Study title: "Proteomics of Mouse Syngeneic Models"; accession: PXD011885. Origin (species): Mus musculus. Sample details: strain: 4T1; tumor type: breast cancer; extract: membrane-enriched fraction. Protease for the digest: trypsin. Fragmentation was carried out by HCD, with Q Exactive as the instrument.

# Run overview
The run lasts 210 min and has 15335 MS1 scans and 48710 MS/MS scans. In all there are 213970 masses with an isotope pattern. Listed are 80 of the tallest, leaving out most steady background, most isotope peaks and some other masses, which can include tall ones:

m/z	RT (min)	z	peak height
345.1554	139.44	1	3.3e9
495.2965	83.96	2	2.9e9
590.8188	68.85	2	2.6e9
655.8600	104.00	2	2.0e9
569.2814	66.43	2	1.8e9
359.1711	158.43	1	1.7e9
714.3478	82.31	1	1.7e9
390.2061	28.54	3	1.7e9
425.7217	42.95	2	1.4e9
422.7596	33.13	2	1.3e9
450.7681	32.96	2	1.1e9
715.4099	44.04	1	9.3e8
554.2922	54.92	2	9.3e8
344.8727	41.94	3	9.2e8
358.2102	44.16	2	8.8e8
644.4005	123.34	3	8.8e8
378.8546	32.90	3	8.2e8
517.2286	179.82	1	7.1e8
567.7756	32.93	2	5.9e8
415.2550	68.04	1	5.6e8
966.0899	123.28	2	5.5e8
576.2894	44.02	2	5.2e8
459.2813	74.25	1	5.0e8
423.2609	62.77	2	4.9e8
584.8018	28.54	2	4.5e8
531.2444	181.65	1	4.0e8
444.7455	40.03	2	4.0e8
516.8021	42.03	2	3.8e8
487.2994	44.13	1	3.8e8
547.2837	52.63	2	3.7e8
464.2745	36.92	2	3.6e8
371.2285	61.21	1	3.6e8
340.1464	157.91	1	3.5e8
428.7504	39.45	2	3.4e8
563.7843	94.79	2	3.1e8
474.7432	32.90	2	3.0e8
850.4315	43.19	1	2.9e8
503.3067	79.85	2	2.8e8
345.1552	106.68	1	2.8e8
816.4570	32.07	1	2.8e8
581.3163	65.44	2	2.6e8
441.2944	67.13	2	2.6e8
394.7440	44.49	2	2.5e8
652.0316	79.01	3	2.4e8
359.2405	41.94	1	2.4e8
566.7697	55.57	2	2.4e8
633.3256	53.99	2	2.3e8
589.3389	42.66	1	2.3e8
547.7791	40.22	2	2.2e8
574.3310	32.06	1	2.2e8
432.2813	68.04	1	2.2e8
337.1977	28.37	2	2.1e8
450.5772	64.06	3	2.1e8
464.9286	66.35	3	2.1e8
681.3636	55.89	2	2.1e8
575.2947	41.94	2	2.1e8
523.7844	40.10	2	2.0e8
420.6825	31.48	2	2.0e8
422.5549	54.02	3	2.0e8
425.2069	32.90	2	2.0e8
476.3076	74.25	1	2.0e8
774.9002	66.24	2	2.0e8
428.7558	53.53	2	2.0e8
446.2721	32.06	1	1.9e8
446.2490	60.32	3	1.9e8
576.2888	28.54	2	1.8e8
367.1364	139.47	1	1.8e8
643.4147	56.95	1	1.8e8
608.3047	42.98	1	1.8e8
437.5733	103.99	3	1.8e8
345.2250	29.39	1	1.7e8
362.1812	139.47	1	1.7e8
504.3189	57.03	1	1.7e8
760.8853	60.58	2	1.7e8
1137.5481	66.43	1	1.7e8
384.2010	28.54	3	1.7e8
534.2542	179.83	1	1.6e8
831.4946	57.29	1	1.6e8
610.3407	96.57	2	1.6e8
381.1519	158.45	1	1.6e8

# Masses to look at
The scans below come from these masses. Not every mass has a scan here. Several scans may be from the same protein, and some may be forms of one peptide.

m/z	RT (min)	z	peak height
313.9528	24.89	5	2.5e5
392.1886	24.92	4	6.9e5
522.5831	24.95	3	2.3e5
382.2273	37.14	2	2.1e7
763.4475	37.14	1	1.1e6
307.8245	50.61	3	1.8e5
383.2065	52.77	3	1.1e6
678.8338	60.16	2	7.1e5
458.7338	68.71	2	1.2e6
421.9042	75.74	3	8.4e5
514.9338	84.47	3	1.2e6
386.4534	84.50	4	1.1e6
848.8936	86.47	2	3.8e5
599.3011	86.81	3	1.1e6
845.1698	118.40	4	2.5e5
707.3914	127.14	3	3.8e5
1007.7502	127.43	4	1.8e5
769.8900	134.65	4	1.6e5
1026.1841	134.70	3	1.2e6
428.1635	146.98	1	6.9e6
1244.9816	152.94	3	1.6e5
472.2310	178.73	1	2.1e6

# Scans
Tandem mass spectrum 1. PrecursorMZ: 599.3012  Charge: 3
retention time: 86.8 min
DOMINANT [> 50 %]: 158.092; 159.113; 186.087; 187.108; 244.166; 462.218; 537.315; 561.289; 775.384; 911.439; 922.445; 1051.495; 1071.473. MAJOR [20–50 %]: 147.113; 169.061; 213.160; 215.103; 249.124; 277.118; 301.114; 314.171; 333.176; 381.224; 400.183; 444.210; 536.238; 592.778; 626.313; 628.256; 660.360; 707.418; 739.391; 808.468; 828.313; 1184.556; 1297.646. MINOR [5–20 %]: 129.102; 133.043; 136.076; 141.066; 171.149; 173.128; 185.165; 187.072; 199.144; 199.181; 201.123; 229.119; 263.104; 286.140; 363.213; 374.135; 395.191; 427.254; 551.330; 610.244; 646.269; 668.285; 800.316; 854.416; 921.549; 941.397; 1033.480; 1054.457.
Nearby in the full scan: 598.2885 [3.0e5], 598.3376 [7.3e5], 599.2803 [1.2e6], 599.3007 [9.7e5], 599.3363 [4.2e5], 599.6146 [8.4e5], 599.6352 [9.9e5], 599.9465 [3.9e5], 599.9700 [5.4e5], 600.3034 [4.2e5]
First choice: NADVVLLC(+57.02)GDLNMHPK
P(correct): 99%
Next best: none
Peak labels: 129.102 = y1-H2O | 133.043 = immonium C(cam) | 147.113 = y1 | 158.092 = a2 | 169.061 = b2-NH3 | 186.087 = b2 | 244.166 = y2 | 286.140 = int ADV | 301.114 = b3 | 314.171 = int DVV | 363.213 = y3-H2O | 381.224 = y3 | 400.183 = b4 | 427.254 = int DVVL | 536.238 = y9^2 | 592.778 = y10^2 | 626.313 = y5 | 739.391 = y6 | 854.416 = y7 | 911.439 = y8 | 1071.473 = y9 | 1184.556 = y10 | 1297.646 = y11
Likely co-fragmented peptide: SVGDGETVEFDVVEGEK, charge 3, m/z 599.28; its peaks: 187.108 = b2 | 333.176 = y3 | 462.218 = y4 | 561.289 = y5 | 646.269 = b7 | 660.360 = y6 | 775.384 = y7 | 1051.495 = y9

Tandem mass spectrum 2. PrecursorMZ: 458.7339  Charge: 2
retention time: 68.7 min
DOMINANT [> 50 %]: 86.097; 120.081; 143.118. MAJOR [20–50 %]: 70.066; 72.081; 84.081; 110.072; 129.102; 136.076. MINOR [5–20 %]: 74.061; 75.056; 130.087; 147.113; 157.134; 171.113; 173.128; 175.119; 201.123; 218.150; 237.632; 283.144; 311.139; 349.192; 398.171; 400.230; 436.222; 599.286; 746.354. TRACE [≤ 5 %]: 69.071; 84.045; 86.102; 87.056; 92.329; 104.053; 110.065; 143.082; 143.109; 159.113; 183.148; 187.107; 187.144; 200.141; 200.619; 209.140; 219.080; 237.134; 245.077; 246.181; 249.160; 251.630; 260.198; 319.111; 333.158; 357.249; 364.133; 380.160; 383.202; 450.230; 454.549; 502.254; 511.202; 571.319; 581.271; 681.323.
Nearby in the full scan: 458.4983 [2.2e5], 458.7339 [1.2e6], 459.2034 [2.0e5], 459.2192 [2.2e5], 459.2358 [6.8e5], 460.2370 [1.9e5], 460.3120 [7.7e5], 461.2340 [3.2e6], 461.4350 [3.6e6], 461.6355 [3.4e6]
First choice: GIFYSMAK
P(correct): 99%
Next best: none
Peak labels: 84.081 = immonium K-NH3 | 86.097 = immonium L/I | 104.053 = immonium M | 120.081 = immonium F | 129.102 = y1-H2O | 130.087 = y1-NH3 | 136.076 = immonium Y | 143.118 = a2 | 147.113 = y1 | 171.113 = b2 | 200.141 = y2-H2O | 201.123 = y2-NH3 | 218.150 = y2 | 219.080 = int SM | 283.144 = int FY-CO | 311.139 = int FY | 349.192 = y3 | 380.160 = int FYS-H2O | 398.171 = int FYS | 436.222 = y4 | 581.271 = y5-H2O | 599.286 = y5 | 746.354 = y6

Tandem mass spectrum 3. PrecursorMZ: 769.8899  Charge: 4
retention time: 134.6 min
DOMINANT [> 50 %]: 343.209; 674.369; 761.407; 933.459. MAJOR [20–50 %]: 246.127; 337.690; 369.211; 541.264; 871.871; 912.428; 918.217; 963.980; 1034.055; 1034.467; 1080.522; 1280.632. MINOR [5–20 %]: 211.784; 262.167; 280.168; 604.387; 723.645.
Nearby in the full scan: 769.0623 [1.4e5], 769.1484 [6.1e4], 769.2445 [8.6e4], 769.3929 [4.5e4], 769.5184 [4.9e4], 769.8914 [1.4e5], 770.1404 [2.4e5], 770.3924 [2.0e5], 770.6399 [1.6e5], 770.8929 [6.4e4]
First choice: LSVSPLPTLTEDDELLC(+57.02)LFGDSPPHPAR
P(correct): 90%
Next best: none
Peak labels: 337.690 = y6^2 | 343.209 = y3 | 369.211 = b4-H2O | 674.369 = y6 | 761.407 = y7 | 912.428 = y16^2 | 933.459 = y9 | 1034.467 = y18^2 | 1080.522 = y10

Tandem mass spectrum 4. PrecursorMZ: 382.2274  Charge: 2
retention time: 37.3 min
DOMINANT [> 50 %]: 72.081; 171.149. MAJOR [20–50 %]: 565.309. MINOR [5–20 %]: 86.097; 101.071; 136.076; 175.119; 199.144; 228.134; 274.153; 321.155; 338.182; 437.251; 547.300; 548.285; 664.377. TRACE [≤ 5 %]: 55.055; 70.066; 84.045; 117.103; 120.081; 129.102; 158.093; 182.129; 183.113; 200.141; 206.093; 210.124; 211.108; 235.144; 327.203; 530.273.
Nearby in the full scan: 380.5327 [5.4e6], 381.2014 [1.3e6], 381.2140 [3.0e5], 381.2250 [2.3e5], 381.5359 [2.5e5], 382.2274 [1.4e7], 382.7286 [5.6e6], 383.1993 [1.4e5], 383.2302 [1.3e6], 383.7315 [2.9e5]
First choice: VVGAVYR
P(correct): 98%
Next best: none
Peak labels: 72.081 = immonium V | 136.076 = immonium Y | 158.093 = y1-NH3 | 171.149 = a2 | 175.119 = y1 | 199.144 = b2 | 228.134 = int VGA | 321.155 = y2-NH3 | 327.203 = b4 | 338.182 = y2 | 437.251 = y3 | 548.285 = y5-NH3 | 565.309 = y5 | 664.377 = y6

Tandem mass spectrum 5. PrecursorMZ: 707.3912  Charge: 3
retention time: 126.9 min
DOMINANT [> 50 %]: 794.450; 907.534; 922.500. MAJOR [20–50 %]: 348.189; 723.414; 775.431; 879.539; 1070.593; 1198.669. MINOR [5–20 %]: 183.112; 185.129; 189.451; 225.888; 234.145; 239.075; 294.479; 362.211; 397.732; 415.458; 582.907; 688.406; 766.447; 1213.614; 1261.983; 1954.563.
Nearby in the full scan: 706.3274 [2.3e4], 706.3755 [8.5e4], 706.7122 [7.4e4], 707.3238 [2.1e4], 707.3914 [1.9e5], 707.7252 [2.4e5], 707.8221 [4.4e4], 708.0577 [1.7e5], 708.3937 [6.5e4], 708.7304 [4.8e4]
First choice: RPIVEQALYQFSNLLNSK
P(correct): 99%
Next best: none
Peak labels: 185.129 = int AL | 234.145 = y2 | 348.189 = y3 | 362.211 = b6^2 | 397.732 = b7^2 | 688.406 = y6 | 723.414 = b6 | 775.431 = y7 | 794.450 = b7 | 879.539 = a8 | 907.534 = b8 | 922.500 = y8 | 1070.593 = b9 | 1198.669 = b10 | 1213.614 = y10

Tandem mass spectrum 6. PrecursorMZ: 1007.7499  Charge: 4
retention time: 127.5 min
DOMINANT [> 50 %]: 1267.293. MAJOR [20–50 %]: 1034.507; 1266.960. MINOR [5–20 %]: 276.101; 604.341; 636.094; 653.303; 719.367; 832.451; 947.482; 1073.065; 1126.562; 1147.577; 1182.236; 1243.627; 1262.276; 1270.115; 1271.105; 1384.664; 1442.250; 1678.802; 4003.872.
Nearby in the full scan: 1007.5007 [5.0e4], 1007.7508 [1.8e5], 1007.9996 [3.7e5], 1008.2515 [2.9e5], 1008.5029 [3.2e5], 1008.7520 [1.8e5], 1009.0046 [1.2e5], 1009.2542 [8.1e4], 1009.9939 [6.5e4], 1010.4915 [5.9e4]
First choice: TQPC(+57.02)SC(+57.02)WPKPDSVVLEWRPGSTAQILSDLDLTSQR
P(correct): 90%
Next best: none
Peak labels: 604.341 = y5 | 719.367 = y6 | 832.451 = y7 | 947.482 = y8 | 1034.507 = y9 | 1147.577 = y10 | 1266.960 = y33^3 | 1267.293 = y33^3+i | 1384.664 = b24^2 | 1442.250 = y26^2

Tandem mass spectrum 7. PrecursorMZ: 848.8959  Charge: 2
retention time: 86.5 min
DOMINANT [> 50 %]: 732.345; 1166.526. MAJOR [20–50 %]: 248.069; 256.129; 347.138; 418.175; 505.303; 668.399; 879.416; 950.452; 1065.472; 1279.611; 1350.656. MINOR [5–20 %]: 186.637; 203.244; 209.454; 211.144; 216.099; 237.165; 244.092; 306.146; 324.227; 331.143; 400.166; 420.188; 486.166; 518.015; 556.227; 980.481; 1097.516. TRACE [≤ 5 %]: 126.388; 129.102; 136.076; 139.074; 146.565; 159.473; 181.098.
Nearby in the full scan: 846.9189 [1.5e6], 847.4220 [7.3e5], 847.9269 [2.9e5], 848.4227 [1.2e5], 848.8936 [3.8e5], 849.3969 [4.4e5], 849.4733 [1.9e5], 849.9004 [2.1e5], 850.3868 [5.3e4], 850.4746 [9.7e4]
First choice: SC(+57.02)VAITDAFPQNMSR
P(correct): 99%
Next best: none
Peak labels: 248.069 = b2 | 331.143 = int C(+57.02)VA | 347.138 = b3 | 400.166 = b4-H2O | 418.175 = b4 | 732.345 = y6 | 879.416 = y7 | 950.452 = y8 | 1065.472 = y9 | 1166.526 = y10 | 1279.611 = y11 | 1350.656 = y12

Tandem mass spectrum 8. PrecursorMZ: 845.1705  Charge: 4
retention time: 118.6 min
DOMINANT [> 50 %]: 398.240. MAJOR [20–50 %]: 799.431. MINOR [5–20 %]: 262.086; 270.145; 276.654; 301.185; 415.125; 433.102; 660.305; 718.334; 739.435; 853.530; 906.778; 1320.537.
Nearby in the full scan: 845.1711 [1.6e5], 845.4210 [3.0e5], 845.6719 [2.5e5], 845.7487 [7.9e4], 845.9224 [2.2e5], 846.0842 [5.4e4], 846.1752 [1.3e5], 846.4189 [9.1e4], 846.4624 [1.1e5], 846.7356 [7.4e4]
First choice: C(+57.02)TPPIEASQC(+57.02)HEAVLTDNFNQLLLLDPPGK
P(correct): 60%
Next best: none
Peak labels: 262.086 = b2 | 301.185 = y3 | 398.240 = y4 | 739.435 = y7

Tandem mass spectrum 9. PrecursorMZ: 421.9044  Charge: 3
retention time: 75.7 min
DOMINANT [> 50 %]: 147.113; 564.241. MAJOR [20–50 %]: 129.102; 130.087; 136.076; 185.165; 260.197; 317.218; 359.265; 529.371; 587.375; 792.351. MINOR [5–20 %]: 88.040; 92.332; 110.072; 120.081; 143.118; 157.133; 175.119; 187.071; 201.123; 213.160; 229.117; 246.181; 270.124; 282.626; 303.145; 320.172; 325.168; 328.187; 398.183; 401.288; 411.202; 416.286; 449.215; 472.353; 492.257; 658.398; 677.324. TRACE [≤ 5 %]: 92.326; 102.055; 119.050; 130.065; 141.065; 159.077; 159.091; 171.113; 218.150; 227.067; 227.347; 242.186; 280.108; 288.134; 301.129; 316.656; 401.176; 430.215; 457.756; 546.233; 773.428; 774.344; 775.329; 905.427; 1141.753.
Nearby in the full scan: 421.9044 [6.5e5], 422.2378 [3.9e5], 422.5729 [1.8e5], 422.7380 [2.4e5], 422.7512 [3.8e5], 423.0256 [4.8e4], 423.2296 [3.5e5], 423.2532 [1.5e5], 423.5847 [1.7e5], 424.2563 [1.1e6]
First choice: YREDLDLVLK
P(correct): 99%
Next best: none
Peak labels: 88.040 = immonium D | 102.055 = immonium E | 129.102 = y1-H2O | 130.087 = y1-NH3 | 136.076 = immonium Y | 147.113 = y1 | 185.165 = int LV-CO | 201.123 = int DL-CO | 213.160 = int LV | 229.117 = int DL | 242.186 = y2-H2O | 260.197 = y2 | 282.626 = b4^2 | 303.145 = b2-NH3 | 320.172 = b2 | 328.187 = int DLV | 359.265 = y3 | 401.176 = int RED | 449.215 = b3 | 472.353 = y4 | 546.233 = b4-H2O | 564.241 = b4 | 587.375 = y5 | 677.324 = b5 | 774.344 = b6-H2O | 775.329 = b6-NH3 | 792.351 = b6 | 905.427 = b7

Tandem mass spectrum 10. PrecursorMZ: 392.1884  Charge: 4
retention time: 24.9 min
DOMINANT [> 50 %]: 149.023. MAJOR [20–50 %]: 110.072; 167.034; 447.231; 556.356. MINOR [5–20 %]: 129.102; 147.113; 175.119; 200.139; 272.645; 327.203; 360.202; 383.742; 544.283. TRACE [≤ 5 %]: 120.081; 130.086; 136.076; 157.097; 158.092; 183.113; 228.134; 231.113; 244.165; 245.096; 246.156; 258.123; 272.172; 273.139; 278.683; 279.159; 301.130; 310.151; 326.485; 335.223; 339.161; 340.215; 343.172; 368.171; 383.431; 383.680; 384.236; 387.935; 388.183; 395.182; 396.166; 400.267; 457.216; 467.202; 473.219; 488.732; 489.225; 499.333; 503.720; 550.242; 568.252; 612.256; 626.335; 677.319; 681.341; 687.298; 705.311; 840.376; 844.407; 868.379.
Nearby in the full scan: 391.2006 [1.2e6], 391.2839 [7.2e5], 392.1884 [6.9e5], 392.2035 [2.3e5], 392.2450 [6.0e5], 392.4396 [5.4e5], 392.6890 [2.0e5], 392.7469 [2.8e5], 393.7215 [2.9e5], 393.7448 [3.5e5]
First choice: QFHATHYHPSNAR
P(correct): 90%
Next best: none
Peak labels: 110.072 = immonium H | 120.081 = immonium F | 136.076 = immonium Y | 158.092 = y1-NH3 | 175.119 = y1 | 246.156 = y2 | 258.123 = b2-H2O | 272.645 = y5^2 | 310.151 = int HAT | 343.172 = y3-NH3 | 360.202 = y3 | 387.935 = p-NH3^4 | 388.183 = p-NH3^4+i | 395.182 = b3-H2O | 396.166 = b3-NH3 | 447.231 = y4 | 457.216 = int FHAT | 467.202 = b4-NH3 | 544.283 = y5 | 568.252 = b5-NH3 | 681.341 = y6 | 705.311 = b6-NH3 | 844.407 = y7 | 868.379 = b7-NH3

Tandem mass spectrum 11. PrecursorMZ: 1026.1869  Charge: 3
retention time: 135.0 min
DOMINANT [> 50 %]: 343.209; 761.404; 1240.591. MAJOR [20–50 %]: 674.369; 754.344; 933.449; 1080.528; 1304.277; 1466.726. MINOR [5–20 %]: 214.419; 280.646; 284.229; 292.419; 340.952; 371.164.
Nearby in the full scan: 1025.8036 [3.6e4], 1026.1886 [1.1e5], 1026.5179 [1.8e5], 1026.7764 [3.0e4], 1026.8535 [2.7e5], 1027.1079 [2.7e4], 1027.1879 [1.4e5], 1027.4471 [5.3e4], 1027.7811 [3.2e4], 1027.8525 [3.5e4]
Same neutral mass as scan 3, at another charge and at about the same time. Shared peaks include scan 3's y3, y6, y7, y9 and y10.
First choice: LSVSPLPTLTEDDELLC(+57.02)LFGDSPPHPAR
P(correct): 90%
Next best: none
Peak labels: 280.646 = y5-NH3^2 | 343.209 = y3 | 674.369 = y6 | 761.404 = y7 | 933.449 = y9 | 1080.528 = y10 | 1240.591 = y22^2 | 1466.726 = y13

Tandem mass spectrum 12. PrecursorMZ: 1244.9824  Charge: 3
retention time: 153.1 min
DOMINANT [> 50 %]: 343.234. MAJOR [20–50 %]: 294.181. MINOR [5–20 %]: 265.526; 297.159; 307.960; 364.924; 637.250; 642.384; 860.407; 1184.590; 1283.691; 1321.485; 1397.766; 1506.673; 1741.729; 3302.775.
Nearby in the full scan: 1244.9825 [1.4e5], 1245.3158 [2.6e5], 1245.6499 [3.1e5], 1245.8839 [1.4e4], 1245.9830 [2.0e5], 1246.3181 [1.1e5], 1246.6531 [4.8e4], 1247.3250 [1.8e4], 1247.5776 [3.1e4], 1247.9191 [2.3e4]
First choice: YTLNDTGLLGDDVEYAPLTVSVIVQDEGIDAIPVK
P(correct): 60%
Next best: none
Peak labels: 343.234 = y3 | 642.384 = y6 | 860.407 = b8-H2O | 1283.691 = y12 | 1506.673 = b14

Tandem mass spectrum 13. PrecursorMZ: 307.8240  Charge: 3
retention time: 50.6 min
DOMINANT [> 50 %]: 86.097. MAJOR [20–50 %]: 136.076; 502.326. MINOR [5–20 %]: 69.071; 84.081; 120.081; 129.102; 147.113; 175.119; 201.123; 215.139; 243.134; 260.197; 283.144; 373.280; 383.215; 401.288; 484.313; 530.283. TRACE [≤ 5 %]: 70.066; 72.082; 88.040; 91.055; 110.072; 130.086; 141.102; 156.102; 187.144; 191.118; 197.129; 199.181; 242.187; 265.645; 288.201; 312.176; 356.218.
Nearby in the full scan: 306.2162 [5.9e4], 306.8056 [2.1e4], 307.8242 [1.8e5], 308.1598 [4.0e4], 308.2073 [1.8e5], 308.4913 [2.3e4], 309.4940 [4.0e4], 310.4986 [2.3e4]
First choice: DIYFAHR
P(correct): 90%
Next best: none
Peak labels: 86.097 = immonium L/I | 88.040 = a1 | 110.072 = immonium H | 120.081 = immonium F | 136.076 = immonium Y | 175.119 = y1 | 201.123 = a2 | 265.645 = y4^2 | 312.176 = y2 | 383.215 = y3 | 530.283 = y4

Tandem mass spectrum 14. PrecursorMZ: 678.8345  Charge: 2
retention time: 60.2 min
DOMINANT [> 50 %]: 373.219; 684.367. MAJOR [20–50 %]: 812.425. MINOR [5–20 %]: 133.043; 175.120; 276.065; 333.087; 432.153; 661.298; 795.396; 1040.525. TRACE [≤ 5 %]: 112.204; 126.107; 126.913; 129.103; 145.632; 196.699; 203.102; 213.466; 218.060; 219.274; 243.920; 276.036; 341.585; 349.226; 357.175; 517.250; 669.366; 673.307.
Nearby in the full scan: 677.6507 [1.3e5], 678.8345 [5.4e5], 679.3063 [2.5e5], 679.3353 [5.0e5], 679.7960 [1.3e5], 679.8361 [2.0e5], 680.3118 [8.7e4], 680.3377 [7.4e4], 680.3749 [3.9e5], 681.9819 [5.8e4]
First choice: VGC(+57.02)DLQPVDPTR
P(correct): 99%
Next best: none
Peak labels: 129.103 = a2 | 133.043 = immonium C(cam) | 175.120 = y1 | 218.060 = int GC(+57.02) | 276.065 = int C(+57.02)D | 333.087 = int GC(+57.02)D | 357.175 = int DLQ | 373.219 = y3 | 432.153 = b4 | 673.307 = b6 | 684.367 = y6 | 795.396 = y7-NH3 | 812.425 = y7 | 1040.525 = y9

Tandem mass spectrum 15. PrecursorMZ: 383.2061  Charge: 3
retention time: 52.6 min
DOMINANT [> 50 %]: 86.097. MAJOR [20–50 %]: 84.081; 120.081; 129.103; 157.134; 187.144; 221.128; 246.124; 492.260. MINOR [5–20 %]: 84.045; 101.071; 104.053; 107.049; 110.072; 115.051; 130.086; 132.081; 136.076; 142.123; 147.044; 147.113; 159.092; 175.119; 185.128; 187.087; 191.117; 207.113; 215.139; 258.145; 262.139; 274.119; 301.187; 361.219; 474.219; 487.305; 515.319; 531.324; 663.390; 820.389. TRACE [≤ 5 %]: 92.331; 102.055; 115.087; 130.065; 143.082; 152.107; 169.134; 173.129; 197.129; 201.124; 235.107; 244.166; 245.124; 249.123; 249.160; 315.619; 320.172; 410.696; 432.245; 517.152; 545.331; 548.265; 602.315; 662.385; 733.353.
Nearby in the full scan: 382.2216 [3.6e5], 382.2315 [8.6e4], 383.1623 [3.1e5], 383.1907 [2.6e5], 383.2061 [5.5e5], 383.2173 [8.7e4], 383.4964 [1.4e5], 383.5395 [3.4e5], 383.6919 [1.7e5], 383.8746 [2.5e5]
First choice: LTLSMKPDDK
P(correct): 99%
Next best: none
Peak labels: 84.081 = immonium K-NH3 | 86.097 = immonium L/I | 104.053 = immonium M | 129.103 = y1-H2O | 130.086 = y1-NH3 | 147.113 = y1 | 187.144 = a2 | 197.129 = b2-H2O | 215.139 = b2 | 262.139 = y2 | 410.696 = y7^2 | 474.219 = y4 | 602.315 = y5 | 733.353 = y6 | 820.389 = y7

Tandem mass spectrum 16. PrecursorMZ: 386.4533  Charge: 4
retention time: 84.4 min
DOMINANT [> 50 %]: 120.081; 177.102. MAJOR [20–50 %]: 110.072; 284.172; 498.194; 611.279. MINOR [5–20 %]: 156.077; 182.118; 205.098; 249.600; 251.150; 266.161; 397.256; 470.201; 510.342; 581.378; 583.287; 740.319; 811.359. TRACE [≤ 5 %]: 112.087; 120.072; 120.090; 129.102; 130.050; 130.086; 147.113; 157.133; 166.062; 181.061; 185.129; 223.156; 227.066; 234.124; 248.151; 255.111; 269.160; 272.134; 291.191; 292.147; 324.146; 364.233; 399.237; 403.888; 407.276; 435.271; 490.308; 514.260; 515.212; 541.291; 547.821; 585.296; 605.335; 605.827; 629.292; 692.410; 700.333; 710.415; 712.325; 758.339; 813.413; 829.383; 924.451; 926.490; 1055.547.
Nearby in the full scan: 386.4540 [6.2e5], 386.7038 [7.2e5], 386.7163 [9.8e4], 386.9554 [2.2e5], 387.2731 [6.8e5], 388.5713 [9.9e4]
First choice: GFEDDRIEALLHK
P(correct): 99%
Next best: none
Peak labels: 110.072 = immonium H | 112.087 = immonium R-NH3 | 120.081 = immonium F | 129.102 = y1-H2O | 130.086 = y1-NH3 | 147.113 = y1 | 157.133 = int AL-CO | 177.102 = a2 | 185.129 = int AL | 205.098 = b2 | 223.156 = int LH-CO | 251.150 = int LH | 266.161 = y2-H2O | 272.134 = int DR | 284.172 = y2 | 291.191 = y5^2 | 364.233 = int LLH | 397.256 = y3 | 399.237 = int RIE | 403.888 = y10^3 | 435.271 = int ALLH | 490.308 = y8^2 | 510.342 = y4 | 514.260 = int DRIE | 547.821 = y9^2 | 581.378 = y5 | 605.335 = y10^2 | 692.410 = y6-H2O | 710.415 = y6

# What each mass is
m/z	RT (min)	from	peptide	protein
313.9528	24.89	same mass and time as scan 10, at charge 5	QFHATHYHPSNAR	Pitrm1
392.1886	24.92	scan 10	QFHATHYHPSNAR	Pitrm1
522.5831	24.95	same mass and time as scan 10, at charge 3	QFHATHYHPSNAR	Pitrm1
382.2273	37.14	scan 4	VVGAVYR	Abcc1
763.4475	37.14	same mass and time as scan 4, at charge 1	VVGAVYR	Abcc1
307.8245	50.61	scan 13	DIYFAHR	Smpd2
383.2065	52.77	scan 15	LTLSMKPDDK	Pitrm1
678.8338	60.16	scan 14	VGC(+57.02)DLQPVDPTR	Eng
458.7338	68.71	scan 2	GIFYSMAK	Abcc1
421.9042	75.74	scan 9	YREDLDLVLK	Abcc1
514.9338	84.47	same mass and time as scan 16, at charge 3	GFEDDRIEALLHK	Pitrm1
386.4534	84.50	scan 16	GFEDDRIEALLHK	Pitrm1
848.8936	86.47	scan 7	SC(+57.02)VAITDAFPQNMSR	Plxnb2
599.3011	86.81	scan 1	NADVVLLC(+57.02)GDLNMHPK	Smpd2
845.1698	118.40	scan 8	C(+57.02)TPPIEASQC(+57.02)HEAVLTDNFNQLLLLDPPGK (uncertain)	Plxnb2, if the peptide is right
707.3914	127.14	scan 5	RPIVEQALYQFSNLLNSK	Plxnb2
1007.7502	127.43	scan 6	TQPC(+57.02)SC(+57.02)WPKPDSVVLEWRPGSTAQILSDLDLTSQR	Plxnb2
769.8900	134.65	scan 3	LSVSPLPTLTEDDELLC(+57.02)LFGDSPPHPAR	Plxnb2
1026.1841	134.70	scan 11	LSVSPLPTLTEDDELLC(+57.02)LFGDSPPHPAR	Plxnb2
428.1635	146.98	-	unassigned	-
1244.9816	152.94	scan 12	YTLNDTGLLGDDVEYAPLTVSVIVQDEGIDAIPVK (uncertain)	Plxnb2, if the peptide is right
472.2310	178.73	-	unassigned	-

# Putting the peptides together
- Scans 1 and 13: 2 peptides of Sphingomyelin phosphodiesterase 2 (Smpd2, O70572). These scans cover residues 146-152 and 169-184 of its 419 residues.
- Scans 2, 4 and 9: 3 peptides of Multidrug resistance-associated protein 1 (Abcc1, O35379). These scans cover residues 400-406, 1299-1308 and 1516-1523 of its 1528 residues.
- Scans 3, 5, 6, 7 and 11: 4 peptides of Plexin-B2 (Plxnb2, B2RXS4). These scans cover residues 519-533, 541-568, 1313-1330 and 1505-1539 of its 1842 residues. Scans 8 and 12 may belong here too.
- Scans 10, 15 and 16: 3 peptides of Presequence protease, mitochondrial (Pitrm1, Q8K411). These scans cover residues 252-264, 419-431 and 500-509 of its 1036 residues.